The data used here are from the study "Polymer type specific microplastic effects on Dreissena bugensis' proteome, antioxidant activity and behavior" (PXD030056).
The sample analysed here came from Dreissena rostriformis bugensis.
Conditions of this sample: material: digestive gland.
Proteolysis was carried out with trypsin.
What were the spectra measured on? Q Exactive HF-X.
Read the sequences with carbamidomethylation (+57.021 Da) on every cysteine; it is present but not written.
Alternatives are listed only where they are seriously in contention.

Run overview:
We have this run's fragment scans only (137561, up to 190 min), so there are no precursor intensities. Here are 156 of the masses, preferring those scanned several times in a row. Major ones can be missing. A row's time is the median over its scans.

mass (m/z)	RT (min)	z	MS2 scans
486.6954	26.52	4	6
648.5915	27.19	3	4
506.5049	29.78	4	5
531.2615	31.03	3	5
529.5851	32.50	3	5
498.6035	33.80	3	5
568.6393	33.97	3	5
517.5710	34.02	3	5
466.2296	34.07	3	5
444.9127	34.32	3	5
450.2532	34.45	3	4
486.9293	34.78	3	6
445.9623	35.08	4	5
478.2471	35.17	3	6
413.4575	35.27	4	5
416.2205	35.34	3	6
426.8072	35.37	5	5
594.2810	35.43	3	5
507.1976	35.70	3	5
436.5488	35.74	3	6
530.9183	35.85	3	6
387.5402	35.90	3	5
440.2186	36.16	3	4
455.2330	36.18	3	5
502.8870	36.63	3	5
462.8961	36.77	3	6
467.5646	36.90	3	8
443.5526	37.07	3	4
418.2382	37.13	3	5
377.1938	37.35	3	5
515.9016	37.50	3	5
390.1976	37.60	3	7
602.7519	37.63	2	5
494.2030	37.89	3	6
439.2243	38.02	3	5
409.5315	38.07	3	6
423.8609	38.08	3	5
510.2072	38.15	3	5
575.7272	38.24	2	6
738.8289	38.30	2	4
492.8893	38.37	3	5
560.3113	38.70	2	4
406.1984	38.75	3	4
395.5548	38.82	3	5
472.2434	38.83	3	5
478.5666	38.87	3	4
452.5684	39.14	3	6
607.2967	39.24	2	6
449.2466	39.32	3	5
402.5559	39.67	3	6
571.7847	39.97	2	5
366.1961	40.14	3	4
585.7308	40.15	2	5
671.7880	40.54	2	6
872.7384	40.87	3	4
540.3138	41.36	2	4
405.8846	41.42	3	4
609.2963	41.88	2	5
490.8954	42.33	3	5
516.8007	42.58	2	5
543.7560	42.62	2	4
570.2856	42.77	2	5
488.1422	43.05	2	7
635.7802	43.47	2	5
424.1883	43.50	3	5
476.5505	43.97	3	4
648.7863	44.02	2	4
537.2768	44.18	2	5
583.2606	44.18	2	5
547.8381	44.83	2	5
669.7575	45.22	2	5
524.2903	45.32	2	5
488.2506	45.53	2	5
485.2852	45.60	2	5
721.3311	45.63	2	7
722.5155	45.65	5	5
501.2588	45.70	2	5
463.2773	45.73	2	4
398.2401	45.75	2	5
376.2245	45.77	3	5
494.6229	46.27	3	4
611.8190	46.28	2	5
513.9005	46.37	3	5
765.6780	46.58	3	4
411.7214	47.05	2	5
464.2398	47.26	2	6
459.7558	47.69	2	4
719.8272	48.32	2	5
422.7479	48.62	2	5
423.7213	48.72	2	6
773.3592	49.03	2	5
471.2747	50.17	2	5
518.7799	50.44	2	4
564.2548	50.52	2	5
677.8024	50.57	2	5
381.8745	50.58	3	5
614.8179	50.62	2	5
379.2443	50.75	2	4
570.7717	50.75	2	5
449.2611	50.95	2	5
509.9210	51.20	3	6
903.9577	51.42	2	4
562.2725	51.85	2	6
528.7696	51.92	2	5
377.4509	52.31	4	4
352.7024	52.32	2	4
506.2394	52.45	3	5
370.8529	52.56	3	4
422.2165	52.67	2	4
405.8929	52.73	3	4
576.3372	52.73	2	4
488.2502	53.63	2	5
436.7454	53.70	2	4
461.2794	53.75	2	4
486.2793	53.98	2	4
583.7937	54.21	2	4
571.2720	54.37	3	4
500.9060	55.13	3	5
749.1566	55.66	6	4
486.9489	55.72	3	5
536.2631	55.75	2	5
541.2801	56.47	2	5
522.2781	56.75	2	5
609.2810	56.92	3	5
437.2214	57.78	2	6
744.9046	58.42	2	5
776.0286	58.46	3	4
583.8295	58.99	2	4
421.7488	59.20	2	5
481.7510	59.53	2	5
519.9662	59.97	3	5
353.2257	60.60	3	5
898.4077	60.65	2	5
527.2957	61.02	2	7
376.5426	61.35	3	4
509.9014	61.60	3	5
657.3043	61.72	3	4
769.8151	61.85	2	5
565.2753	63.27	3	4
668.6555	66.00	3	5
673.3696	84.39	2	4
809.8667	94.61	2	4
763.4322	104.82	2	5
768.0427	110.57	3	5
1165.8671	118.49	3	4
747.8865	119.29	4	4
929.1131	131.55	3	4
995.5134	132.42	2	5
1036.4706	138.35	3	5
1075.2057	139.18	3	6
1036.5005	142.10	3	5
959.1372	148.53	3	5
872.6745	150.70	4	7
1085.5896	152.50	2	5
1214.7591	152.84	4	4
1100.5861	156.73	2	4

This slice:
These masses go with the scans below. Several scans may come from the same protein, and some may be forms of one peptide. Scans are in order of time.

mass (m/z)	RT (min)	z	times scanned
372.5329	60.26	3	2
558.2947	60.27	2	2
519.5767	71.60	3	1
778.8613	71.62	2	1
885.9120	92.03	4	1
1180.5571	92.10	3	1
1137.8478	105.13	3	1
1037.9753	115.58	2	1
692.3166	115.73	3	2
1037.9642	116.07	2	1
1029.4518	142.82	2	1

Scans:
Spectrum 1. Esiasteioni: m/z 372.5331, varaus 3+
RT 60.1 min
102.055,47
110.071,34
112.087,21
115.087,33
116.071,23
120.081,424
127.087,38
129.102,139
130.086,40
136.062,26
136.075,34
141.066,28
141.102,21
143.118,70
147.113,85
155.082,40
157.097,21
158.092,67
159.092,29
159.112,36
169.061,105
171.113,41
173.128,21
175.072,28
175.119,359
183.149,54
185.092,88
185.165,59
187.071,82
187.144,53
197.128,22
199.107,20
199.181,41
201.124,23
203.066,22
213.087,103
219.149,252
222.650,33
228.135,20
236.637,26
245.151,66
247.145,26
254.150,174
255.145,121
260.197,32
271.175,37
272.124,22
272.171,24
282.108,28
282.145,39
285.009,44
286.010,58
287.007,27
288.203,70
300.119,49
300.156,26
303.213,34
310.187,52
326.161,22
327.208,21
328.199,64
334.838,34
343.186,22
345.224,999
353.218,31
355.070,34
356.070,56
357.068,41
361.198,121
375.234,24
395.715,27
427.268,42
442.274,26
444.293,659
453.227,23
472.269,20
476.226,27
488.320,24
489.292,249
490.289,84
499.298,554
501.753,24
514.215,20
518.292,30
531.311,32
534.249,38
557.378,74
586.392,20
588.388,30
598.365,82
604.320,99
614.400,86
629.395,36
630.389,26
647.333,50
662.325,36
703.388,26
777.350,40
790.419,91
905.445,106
Labelled peaks:
- 147.113: y1
- 303.213: y2
- 489.292: y3
- 245.151: y3 2+
- 604.320: y4
- 703.388: y5
- 790.419: y6
- 395.715: y6 2+
- 905.445: y7
- 453.227: y7 2+
- 501.753: y8 2+
- 334.838: y8 3+
- 129.102: y1-H2O
- 130.086: y1-NH3
- 472.269: y3-NH3
- 236.637: y3-NH3 2+
- 183.149: a2
- 112.087: imm. R-NH3
- 159.092: imm. W
Suggested sequence: LPDSVDWRK
Probability: 90%

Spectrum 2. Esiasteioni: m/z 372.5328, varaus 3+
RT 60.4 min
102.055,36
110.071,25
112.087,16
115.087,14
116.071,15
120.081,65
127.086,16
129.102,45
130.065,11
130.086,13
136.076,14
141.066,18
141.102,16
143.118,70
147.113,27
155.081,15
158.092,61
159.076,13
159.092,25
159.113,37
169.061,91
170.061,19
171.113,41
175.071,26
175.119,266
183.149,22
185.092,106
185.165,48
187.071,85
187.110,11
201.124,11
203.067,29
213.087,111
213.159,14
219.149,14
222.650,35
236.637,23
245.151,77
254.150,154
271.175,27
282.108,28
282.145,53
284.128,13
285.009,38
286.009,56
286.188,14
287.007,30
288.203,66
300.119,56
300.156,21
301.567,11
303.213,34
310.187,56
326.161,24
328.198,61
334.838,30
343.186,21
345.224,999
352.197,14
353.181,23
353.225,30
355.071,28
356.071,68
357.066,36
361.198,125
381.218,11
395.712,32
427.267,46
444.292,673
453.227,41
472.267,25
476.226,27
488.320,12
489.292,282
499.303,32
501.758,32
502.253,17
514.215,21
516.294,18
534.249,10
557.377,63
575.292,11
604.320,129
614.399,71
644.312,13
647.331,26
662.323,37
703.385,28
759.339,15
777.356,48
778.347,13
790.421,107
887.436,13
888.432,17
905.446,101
The same precursor as scan 1 and at about the same time. Shared peaks include scan 1's y4, y5, y6, y6 2+, y7, y7 2+, y8 2+ and y8 3+.
Labelled peaks:
- 147.113: y1
- 303.213: y2
- 489.292: y3
- 245.151: y3 2+
- 604.320: y4
- 703.385: y5
- 352.197: y5 2+
- 790.421: y6
- 395.712: y6 2+
- 905.446: y7
- 453.227: y7 2+
- 501.758: y8 2+
- 334.838: y8 3+
- 129.102: y1-H2O
- 130.086: y1-NH3
- 286.188: y2-NH3
- 472.267: y3-NH3
- 236.637: y3-NH3 2+
- 887.436: y7-H2O
- 183.149: a2
- 112.087: imm. R-NH3
- 159.092: imm. W
Suggested sequence: LPDSVDWRK
Probability: 99%

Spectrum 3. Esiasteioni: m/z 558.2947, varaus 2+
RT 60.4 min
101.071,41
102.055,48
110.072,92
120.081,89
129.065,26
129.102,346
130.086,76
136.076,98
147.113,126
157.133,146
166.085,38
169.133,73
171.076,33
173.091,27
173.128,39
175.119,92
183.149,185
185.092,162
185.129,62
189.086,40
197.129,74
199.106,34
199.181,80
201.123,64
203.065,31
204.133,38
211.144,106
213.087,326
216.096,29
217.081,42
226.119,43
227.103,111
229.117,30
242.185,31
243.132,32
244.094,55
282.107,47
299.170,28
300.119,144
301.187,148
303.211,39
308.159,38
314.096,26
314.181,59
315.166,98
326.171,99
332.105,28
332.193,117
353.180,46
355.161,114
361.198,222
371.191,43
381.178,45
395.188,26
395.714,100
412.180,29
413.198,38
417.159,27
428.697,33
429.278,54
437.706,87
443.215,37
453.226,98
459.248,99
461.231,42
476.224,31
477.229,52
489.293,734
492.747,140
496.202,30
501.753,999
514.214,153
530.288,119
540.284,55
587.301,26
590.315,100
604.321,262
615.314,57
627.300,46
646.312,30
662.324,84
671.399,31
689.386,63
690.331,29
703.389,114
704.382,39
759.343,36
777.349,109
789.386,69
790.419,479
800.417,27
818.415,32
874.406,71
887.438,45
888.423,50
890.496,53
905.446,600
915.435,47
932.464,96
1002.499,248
The same neutral mass as scan 2, in a different charge state and at about the same time. Recurring here: that scan's y3, y4, y5, y6, y6 2+, y7, y7 2+ and y8 2+.
Labelled peaks:
- 147.113: y1
- 303.211: y2
- 489.293: y3
- 604.321: y4
- 703.389: y5
- 790.419: y6
- 395.714: y6 2+
- 905.446: y7
- 453.226: y7 2+
- 1002.499: y8
- 501.753: y8 2+
- 211.144: b2
- 326.171: b3
- 413.198: b4
- 627.300: b6
- 129.102: y1-H2O
- 130.086: y1-NH3
- 887.438: y7-H2O
- 888.423: y7-NH3
- 492.747: y8-H2O 2+
- 308.159: b3-H2O
- 395.188: b4-H2O
- 183.149: a2
- 185.092: internal-PD-CO
- 203.065: internal-DS
- 213.087: internal-PD
- 282.107: internal-PDS-H2O
- 300.119: internal-PDS
- 417.159: internal-DSVD
- 514.214: internal-PDSVD
Suggested sequence: LPDSVDWRK
Probability: 99%

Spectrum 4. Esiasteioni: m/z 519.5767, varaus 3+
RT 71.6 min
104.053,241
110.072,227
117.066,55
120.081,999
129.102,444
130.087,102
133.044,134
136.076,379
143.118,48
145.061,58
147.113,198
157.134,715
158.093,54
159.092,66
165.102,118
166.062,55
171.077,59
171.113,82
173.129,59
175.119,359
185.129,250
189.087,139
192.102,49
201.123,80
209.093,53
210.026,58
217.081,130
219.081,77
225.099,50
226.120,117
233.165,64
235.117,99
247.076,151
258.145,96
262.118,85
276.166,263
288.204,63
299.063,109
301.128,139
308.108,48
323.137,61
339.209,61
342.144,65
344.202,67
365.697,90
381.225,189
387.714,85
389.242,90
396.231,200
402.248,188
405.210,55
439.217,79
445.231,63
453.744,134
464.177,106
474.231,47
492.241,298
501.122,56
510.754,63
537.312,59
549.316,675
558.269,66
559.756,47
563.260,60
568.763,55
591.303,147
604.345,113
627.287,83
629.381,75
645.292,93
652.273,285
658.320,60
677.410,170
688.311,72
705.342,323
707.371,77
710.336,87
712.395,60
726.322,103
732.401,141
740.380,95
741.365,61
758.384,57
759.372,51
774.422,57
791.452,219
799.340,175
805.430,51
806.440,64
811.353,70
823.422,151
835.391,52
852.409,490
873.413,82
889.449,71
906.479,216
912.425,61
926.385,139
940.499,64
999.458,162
Labelled peaks:
- 175.119: y1
- 276.166: y2
- 405.210: y3
- 492.241: y4
- 652.273: y5
- 799.340: y6
- 912.425: y7
- 999.458: y8
- 568.763: y9 2+
- 145.061: b2
- 258.145: b3
- 558.269: b5
- 758.384: b7
- 158.093: y1-NH3
- 474.231: y4-H2O
- 559.756: y9-H2O 2+
- 627.287: b6-H2O
- 740.380: b7-H2O
- 117.066: a2
- 110.072: imm. H
- 120.081: imm. F
- 133.044: imm. C(cam)
- 136.076: imm. Y
Suggested sequence: SGIYHSIFCSQ[+0.9840]TR
Probability: 99%

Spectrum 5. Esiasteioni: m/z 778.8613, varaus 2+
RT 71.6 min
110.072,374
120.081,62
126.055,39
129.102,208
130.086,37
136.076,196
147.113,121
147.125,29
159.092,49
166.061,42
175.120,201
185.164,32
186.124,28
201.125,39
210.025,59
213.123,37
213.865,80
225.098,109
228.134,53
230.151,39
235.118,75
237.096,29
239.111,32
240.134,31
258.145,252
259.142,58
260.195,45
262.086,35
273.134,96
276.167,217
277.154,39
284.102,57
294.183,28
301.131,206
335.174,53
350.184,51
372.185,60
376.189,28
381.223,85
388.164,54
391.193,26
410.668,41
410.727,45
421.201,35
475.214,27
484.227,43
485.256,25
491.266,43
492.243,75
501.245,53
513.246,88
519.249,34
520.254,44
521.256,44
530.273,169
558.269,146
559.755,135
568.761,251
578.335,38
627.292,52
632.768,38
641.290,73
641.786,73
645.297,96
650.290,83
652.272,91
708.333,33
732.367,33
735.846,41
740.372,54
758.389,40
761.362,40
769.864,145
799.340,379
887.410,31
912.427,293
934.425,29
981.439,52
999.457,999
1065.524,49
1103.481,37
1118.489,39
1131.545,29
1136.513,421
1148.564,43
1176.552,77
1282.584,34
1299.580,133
The same neutral mass as scan 4, in a different charge state and at about the same time. Recurring here: scan 4's y1, y2, y4, y5, y6, y7, y8 and y9 2+.
Labelled peaks:
- 175.120: y1
- 276.167: y2
- 492.243: y4
- 652.272: y5
- 799.340: y6
- 912.427: y7
- 999.457: y8
- 1136.513: y9
- 568.761: y9 2+
- 1299.580: y10
- 650.290: y10 2+
- 258.145: b3
- 558.269: b5
- 645.297: b6
- 758.389: b7
- 641.290: b11 2+
- 259.142: y2-NH3
- 475.214: y4-NH3
- 981.439: y8-H2O
- 1118.489: y9-H2O
- 559.755: y9-H2O 2+
- 641.786: y10-NH3 2+
- 240.134: b3-H2O
- 627.292: b6-H2O
- 740.372: b7-H2O
- 632.768: b11-NH3 2+
- 230.151: a3
- 530.273: a5
- 769.864: precursor-H2O 2+
- 201.125: internal-SI
- 225.098: internal-HS
- 273.134: internal-YH-CO
- 277.154: internal-IY
- 301.131: internal-YH
- 388.164: internal-YHS
- 501.245: internal-IYHS
- 110.072: imm. H
- 120.081: imm. F
- 136.076: imm. Y
Suggested sequence: SGIYHSIFCSQ[+0.9840]TR
Probability: 98%

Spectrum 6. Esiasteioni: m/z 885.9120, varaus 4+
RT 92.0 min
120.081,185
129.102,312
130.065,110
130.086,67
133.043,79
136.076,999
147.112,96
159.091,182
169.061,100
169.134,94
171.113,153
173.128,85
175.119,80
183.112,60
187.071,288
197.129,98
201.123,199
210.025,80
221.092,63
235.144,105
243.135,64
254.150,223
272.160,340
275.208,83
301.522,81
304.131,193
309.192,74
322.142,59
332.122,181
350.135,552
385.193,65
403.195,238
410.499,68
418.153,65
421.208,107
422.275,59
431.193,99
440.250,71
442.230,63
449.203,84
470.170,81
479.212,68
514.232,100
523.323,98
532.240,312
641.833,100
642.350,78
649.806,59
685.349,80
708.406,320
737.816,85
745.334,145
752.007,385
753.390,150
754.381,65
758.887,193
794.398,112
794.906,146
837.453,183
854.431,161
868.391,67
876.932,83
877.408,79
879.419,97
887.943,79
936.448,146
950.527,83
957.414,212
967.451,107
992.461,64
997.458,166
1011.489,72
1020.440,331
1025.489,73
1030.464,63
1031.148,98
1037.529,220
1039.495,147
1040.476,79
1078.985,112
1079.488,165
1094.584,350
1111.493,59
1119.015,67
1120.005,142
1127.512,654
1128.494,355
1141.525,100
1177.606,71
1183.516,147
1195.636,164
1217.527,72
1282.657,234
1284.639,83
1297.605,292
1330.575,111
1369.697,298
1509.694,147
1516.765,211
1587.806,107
Labelled peaks:
- 147.112: y1
- 275.208: y2
- 422.275: y3
- 523.323: y4
- 708.406: y6
- 837.453: y7
- 950.527: y8
- 1094.584: y10
- 1195.636: y11
- 1282.657: y12
- 641.833: y12 2+
- 1369.697: y13
- 685.349: y13 2+
- 1516.765: y14
- 758.887: y14 2+
- 1587.806: y15
- 794.398: y15 2+
- 967.451: y17 2+
- 1039.495: y19 2+
- 1183.516: y21 2+
- 997.458: y27 3+
- 1031.148: y28 3+
- 187.071: b2
- 350.135: b3
- 449.203: b4
- 129.102: y1-H2O
- 130.086: y1-NH3
- 1177.606: y11-H2O
- 1030.464: y19-H2O 2+
- 169.061: b2-H2O
- 332.122: b3-H2O
- 431.193: b4-H2O
- 532.240: b5-H2O
- 1284.639: b12-H2O
- 322.142: a3
- 421.208: a4
- 169.134: internal-PV-CO
- 173.128: internal-VT-CO
- 183.112: internal-VT-H2O
- 197.129: internal-PV
- 201.123: internal-VT
- 221.092: internal-GY
- 243.135: internal-LE
- 418.153: internal-CWA
- 440.250: internal-PVKD
- 120.081: imm. F
- 133.043: imm. C(cam)
- 136.076: imm. Y
- 159.091: imm. W
- 794.906: y15 2+ iso1
Suggested sequence: EGYVTPVKDQGQCGSCWAFSSTGSLEGQTFKK isolated at M+1
Probability: 98%

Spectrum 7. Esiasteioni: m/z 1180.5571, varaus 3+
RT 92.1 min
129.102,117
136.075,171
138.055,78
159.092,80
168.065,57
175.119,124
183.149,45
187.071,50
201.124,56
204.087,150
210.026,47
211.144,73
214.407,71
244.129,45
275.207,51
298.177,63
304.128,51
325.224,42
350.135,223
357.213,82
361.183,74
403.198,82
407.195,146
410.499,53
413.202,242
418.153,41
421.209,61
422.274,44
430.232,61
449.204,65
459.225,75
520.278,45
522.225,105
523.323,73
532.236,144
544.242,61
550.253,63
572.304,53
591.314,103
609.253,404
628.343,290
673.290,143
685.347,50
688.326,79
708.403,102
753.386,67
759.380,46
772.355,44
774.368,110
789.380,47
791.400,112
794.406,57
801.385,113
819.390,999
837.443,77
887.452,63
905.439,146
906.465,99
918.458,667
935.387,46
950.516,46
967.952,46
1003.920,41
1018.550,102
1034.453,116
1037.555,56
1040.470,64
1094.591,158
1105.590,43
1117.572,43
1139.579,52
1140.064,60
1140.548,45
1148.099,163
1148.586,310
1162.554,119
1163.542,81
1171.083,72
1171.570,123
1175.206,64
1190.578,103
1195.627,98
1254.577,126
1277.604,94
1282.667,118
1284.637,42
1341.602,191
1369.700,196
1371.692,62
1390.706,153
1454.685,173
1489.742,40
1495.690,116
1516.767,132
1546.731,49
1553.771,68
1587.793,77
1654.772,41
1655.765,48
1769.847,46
Labelled peaks:
- 275.207: y2
- 422.274: y3
- 523.323: y4
- 708.403: y6
- 837.443: y7
- 950.516: y8
- 1037.555: y9
- 1094.591: y10
- 1195.627: y11
- 1282.667: y12
- 1369.700: y13
- 685.347: y13 2+
- 1516.767: y14
- 1587.793: y15
- 794.406: y15 2+
- 887.452: y16 2+
- 1495.690: y27 2+
- 187.071: b2
- 350.135: b3
- 449.204: b4
- 550.253: b5
- 1117.572: b10
- 129.102: y1-H2O
- 532.236: b5-H2O
- 1284.637: b12-H2O
- 1003.920: b18-NH3 2+
- 421.209: a4
- 298.177: internal-VTP
- 325.224: internal-PVK
- 418.153: internal-CWA
- 136.075: imm. Y
- 159.092: imm. W
Suggested sequence: EGYVTPVKDQGQCGSCWAFSSTGSLEGQTFKK
Probability: 90%

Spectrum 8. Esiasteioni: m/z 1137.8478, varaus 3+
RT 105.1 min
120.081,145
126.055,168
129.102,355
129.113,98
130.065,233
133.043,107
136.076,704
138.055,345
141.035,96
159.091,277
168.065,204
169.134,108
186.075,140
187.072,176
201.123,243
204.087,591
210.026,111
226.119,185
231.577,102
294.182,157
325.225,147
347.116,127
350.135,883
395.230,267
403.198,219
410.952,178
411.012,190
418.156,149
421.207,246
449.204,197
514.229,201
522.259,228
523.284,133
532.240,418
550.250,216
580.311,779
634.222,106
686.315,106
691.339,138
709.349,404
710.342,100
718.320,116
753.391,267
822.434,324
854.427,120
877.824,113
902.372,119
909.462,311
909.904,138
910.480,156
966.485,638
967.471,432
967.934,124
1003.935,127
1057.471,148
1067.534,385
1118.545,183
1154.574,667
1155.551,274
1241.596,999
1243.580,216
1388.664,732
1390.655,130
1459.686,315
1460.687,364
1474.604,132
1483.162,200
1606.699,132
Against scan 7, this peptide measures about 128.13 Da lighter. Recurring here: scan 7's b2, b3, b4 and b5. Moved by the same mass: that scan's y10 to 966.485 (y9 here), y13 to 1241.596 (y12 here), y14 to 1388.664 (y13 here), y15 to 1459.686 (y14 here).
Labelled peaks:
- 294.182: y2
- 395.230: y3
- 523.284: y4
- 580.311: y5
- 709.349: y6
- 822.434: y7
- 909.462: y8
- 966.485: y9
- 1067.534: y10
- 1154.574: y11
- 1241.596: y12
- 1388.664: y13
- 1459.686: y14
- 187.072: b2
- 350.135: b3
- 449.204: b4
- 550.250: b5
- 1606.699: b15
- 129.102: y1-H2O
- 691.339: y6-H2O
- 686.315: y13-NH3 2+
- 532.240: b5-H2O
- 1003.935: b18-NH3 2+
- 421.207: a4
- 201.123: internal-VT
- 325.225: internal-PVK
- 347.116: internal-CW
- 418.156: internal-CWA
- 120.081: imm. F
- 133.043: imm. C(cam)
- 136.076: imm. Y
- 159.091: imm. W
- 1460.687: y14 iso1
Suggested sequence: EGYVTPVKDQGQCGSCWAFSSTGSLEGQTFK
Probability: 99%

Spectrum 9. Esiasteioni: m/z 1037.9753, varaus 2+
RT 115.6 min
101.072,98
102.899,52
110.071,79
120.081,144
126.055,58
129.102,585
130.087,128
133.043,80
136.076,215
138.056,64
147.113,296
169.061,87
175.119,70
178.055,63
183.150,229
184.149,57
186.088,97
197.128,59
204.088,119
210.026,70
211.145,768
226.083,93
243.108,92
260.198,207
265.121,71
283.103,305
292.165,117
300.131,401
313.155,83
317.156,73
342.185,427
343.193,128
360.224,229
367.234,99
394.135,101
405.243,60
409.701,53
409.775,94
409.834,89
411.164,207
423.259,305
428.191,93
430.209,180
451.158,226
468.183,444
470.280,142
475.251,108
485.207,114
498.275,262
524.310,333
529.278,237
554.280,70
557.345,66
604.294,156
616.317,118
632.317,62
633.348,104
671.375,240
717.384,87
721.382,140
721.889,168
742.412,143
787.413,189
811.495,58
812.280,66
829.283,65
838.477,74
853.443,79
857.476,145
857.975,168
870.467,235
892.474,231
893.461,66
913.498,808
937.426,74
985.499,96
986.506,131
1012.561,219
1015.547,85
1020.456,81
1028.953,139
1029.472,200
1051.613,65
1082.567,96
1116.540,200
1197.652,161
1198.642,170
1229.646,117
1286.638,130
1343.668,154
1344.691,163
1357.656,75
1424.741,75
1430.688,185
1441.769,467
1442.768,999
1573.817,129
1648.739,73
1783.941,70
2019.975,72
Labelled peaks:
- 147.113: y1
- 260.198: y2
- 423.259: y3
- 524.310: y4
- 671.375: y5
- 742.412: y6
- 870.467: y7
- 985.499: y8
- 1116.540: y9
- 1229.646: y10
- 1286.638: y11
- 1343.668: y12
- 1430.688: y13
- 186.088: b2
- 300.131: b3
- 428.191: b4
- 485.207: b5
- 129.102: y1-H2O
- 130.087: y1-NH3
- 853.443: y7-NH3
- 169.061: b2-NH3
- 283.103: b3-NH3
- 411.164: b4-NH3
- 468.183: b5-NH3
- 829.283: b9-NH3
- 101.072: a1
- 1028.953: precursor-H2O 2+
- 1029.472: precursor-NH3 2+
- 120.081: imm. F
- 133.043: imm. C(cam)
- 136.076: imm. Y
Suggested sequence: QGNQGCSGGLMDQAFTYIK
Probability: 90%
Probably mixed in: YKPLMPFGQVPVIEDGGVK (2+, m/z 1037.55): b2 292.165, y4 360.224, y5 475.251, y6 604.294, y9 913.498, y10 1012.561, y12 1197.652, y14 1441.769

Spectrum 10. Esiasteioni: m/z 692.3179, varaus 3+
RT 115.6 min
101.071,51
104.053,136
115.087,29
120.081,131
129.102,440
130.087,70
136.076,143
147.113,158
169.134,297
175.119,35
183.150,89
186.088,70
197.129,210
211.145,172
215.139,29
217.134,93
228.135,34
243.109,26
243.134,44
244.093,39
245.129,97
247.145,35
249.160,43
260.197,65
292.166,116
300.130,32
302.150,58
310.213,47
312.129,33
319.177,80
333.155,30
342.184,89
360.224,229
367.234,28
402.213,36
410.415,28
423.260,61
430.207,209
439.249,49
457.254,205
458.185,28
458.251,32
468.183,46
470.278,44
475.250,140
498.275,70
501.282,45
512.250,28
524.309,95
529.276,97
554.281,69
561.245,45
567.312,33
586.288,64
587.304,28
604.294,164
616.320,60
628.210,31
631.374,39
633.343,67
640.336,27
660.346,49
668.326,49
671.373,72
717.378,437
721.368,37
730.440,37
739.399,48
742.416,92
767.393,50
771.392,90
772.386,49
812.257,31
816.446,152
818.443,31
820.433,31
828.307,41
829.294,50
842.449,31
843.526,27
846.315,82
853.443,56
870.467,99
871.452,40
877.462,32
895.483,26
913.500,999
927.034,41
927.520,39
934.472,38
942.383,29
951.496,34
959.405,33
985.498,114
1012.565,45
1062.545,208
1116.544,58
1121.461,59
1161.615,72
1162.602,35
The same neutral mass as scan 9, in a different charge state and at about the same time. The peaks in common include that scan's y2, y3, y4, y5, y6, y7, y8 and y9.
Labelled peaks:
- 147.113: y1
- 260.197: y2
- 423.260: y3
- 524.309: y4
- 671.373: y5
- 742.416: y6
- 870.467: y7
- 985.498: y8
- 1116.544: y9
- 186.088: b2
- 300.130: b3
- 846.315: b9
- 959.405: b10
- 129.102: y1-H2O
- 130.087: y1-NH3
- 853.443: y7-NH3
- 468.183: b5-NH3
- 628.210: b6-NH3
- 828.307: b9-H2O
- 829.294: b9-NH3
- 942.383: b10-NH3
- 101.071: a1
- 228.135: internal-GGL
- 104.053: imm. M
- 120.081: imm. F
- 136.076: imm. Y
Suggested sequence: QGNQGCSGGLMDQAFTYIK
Probability: 99%
Probably mixed in: YKPLMPFGQVPVIEDGGVK (3+, m/z 692.04): b2 292.166, y4 360.224, y5 475.250, y6 604.294, b5 633.343, y7 717.378, y8 816.446, b7 877.462, y9 913.500, y10 1012.565, b9 1062.545, b10 1161.615

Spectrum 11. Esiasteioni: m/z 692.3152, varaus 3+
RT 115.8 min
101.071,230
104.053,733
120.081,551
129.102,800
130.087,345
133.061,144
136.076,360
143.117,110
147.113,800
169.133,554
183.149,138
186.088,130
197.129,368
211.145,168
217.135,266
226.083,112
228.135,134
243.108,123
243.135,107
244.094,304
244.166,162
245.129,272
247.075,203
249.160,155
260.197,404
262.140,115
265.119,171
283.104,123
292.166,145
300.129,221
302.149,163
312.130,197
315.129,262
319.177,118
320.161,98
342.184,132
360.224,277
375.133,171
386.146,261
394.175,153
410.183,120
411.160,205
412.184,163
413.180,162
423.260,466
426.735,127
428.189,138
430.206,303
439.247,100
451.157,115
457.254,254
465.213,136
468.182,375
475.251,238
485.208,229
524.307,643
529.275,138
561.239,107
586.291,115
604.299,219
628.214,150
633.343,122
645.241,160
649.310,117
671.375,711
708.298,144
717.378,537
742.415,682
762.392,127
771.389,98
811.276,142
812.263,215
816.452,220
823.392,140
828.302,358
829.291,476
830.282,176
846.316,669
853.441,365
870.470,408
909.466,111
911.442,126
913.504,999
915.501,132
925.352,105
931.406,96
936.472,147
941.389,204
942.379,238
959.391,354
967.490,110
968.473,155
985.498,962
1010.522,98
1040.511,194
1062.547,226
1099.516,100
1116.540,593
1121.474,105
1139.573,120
The same precursor as scan 10 and at about the same time. Shared peaks include scan 10's y2, y3, y4, y5, y6, y7, y8 and y9.
Labelled peaks:
- 147.113: y1
- 260.197: y2
- 423.260: y3
- 524.307: y4
- 671.375: y5
- 742.415: y6
- 870.470: y7
- 985.498: y8
- 1116.540: y9
- 186.088: b2
- 300.129: b3
- 428.189: b4
- 485.208: b5
- 645.241: b6
- 846.316: b9
- 959.391: b10
- 129.102: y1-H2O
- 130.087: y1-NH3
- 853.441: y7-NH3
- 426.735: y7-H2O 2+
- 967.490: y8-H2O
- 968.473: y8-NH3
- 1099.516: y9-NH3
- 283.104: b3-NH3
- 411.160: b4-NH3
- 468.182: b5-NH3
- 628.214: b6-NH3
- 828.302: b9-H2O
- 829.291: b9-NH3
- 941.389: b10-H2O
- 942.379: b10-NH3
- 101.071: a1
- 931.406: a10
- 228.135: internal-GGL
- 243.108: internal-NQ
- 244.094: internal-DQ
- 247.075: internal-MD
- 265.119: internal-TY
- 302.149: internal-AFT-H2O
- 315.129: internal-DQA
- 320.161: internal-AFT
- 375.133: internal-MDQ
- 394.175: internal-FTY-H2O
- 412.184: internal-FTY
- 104.053: imm. M
- 120.081: imm. F
- 136.076: imm. Y
Suggested sequence: QGNQGCSGGLMDQAFTYIK
Probability: 99%

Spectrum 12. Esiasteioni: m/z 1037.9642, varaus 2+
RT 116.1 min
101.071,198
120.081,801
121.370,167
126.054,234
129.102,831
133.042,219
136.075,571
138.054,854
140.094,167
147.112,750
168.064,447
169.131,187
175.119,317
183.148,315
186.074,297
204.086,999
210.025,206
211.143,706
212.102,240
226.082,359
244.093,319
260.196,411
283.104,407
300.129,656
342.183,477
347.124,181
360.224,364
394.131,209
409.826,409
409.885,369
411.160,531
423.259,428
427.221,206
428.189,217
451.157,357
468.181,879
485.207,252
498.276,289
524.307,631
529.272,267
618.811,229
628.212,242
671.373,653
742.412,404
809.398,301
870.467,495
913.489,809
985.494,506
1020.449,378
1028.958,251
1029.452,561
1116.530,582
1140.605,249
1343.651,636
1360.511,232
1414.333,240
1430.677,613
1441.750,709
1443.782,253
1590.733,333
The same neutral mass as scan 11, at another charge and at about the same time. Shared peaks include that scan's y2, y3, y4, y5, y6, y7, y8 and y9.
Labelled peaks:
- 147.112: y1
- 260.196: y2
- 423.259: y3
- 524.307: y4
- 671.373: y5
- 742.412: y6
- 870.467: y7
- 985.494: y8
- 1116.530: y9
- 1343.651: y12
- 1430.677: y13
- 1590.733: y14
- 300.129: b3
- 428.189: b4
- 485.207: b5
- 129.102: y1-H2O
- 283.104: b3-NH3
- 411.160: b4-NH3
- 468.181: b5-NH3
- 628.212: b6-NH3
- 101.071: a1
- 1028.958: precursor-H2O 2+
- 1029.452: precursor-NH3 2+
- 244.093: internal-DQ
- 120.081: imm. F
- 133.042: imm. C(cam)
- 136.075: imm. Y
Suggested sequence: QGNQGCSGGLMDQAFTYIK
Probability: 99%

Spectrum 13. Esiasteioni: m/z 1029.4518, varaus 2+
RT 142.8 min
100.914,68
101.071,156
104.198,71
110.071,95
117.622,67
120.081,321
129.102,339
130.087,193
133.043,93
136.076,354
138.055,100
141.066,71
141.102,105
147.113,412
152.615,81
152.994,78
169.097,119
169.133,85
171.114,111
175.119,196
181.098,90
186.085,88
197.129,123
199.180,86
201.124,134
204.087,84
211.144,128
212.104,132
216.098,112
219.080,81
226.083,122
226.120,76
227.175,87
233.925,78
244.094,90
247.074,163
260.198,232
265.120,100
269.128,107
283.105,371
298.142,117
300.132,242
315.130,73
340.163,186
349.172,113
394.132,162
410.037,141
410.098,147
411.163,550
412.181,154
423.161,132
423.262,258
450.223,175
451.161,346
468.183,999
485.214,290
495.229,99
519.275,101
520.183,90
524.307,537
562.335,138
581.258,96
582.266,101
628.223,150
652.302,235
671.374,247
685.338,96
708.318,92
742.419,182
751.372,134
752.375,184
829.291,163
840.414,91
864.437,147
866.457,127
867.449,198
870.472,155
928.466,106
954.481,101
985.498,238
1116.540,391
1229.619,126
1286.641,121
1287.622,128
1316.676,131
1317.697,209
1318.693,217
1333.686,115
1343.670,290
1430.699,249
Against scan 12, this peptide measures about 17.02 Da lighter. Recurring here: that scan's y4, y5, y6, y7, y8, y9, y12 and y13. Shifted by that mass: scan 12's b3 to 283.105, b4 to 411.163, b5 to 468.183.
Labelled peaks:
- 147.113: y1
- 260.198: y2
- 423.262: y3
- 524.307: y4
- 671.374: y5
- 742.419: y6
- 870.472: y7
- 985.498: y8
- 1116.540: y9
- 1229.619: y10
- 1286.641: y11
- 1343.670: y12
- 1430.699: y13
- 283.105: b3
- 411.163: b4
- 468.183: b5
- 628.223: b6
- 829.291: b9
- 129.102: y1-H2O
- 130.087: y1-NH3
- 394.132: b4-NH3
- 451.161: b5-NH3
- 141.066: a2
- 171.114: internal-GL
- 216.098: internal-DQ-CO
- 219.080: internal-MD-CO
- 244.094: internal-DQ
- 247.074: internal-MD
- 265.120: internal-TY
- 300.132: internal-GNQ
- 315.130: internal-DQA
- 101.071: imm. Q
- 120.081: imm. F
- 133.043: imm. C(cam)
- 136.076: imm. Y
Suggested sequence: [-17.0265]-QGNQGCSGGLMDQAFTYIK
Probability: 99%

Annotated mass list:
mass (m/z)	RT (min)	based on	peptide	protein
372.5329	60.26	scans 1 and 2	LPDSVDWRK	Cathepsin L (A0A9D4DFR1)
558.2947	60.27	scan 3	LPDSVDWRK	Cathepsin L (A0A9D4DFR1)
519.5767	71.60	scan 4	SGIYHSIFCSQ[+0.9840]TR	Cathepsin L (A0A9D4DFR1)
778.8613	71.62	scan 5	SGIYHSIFCSQ[+0.9840]TR	Cathepsin L (A0A9D4DFR1)
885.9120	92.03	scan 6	EGYVTPVKDQGQCGSCWAFSSTGSLEGQTFKK isolated at M+1	Cathepsin L (A0A9D4DFR1)
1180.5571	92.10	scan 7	EGYVTPVKDQGQCGSCWAFSSTGSLEGQTFKK	Cathepsin L (A0A9D4DFR1)
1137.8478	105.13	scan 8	EGYVTPVKDQGQCGSCWAFSSTGSLEGQTFK	Cathepsin L (A0A9D4DFR1)
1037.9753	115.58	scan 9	QGNQGCSGGLMDQAFTYIK	Cathepsin L (A0A9D4DFR1)
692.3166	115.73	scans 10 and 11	QGNQGCSGGLMDQAFTYIK	Cathepsin L (A0A9D4DFR1)
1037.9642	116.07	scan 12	QGNQGCSGGLMDQAFTYIK	Cathepsin L (A0A9D4DFR1)
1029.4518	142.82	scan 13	[-17.0265]-QGNQGCSGGLMDQAFTYIK	Cathepsin L (A0A9D4DFR1)

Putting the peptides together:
- Scans 1, 2, 3, 4, 5, 6, 7, 8, 9, 10, 11, 12 and 13: 5 peptides of Cathepsin L (DPMN_181180, A0A9D4DFR1, Dreissena polymorpha). These scans cover residues 115-155, 174-192 and 263-275 of its 331 residues.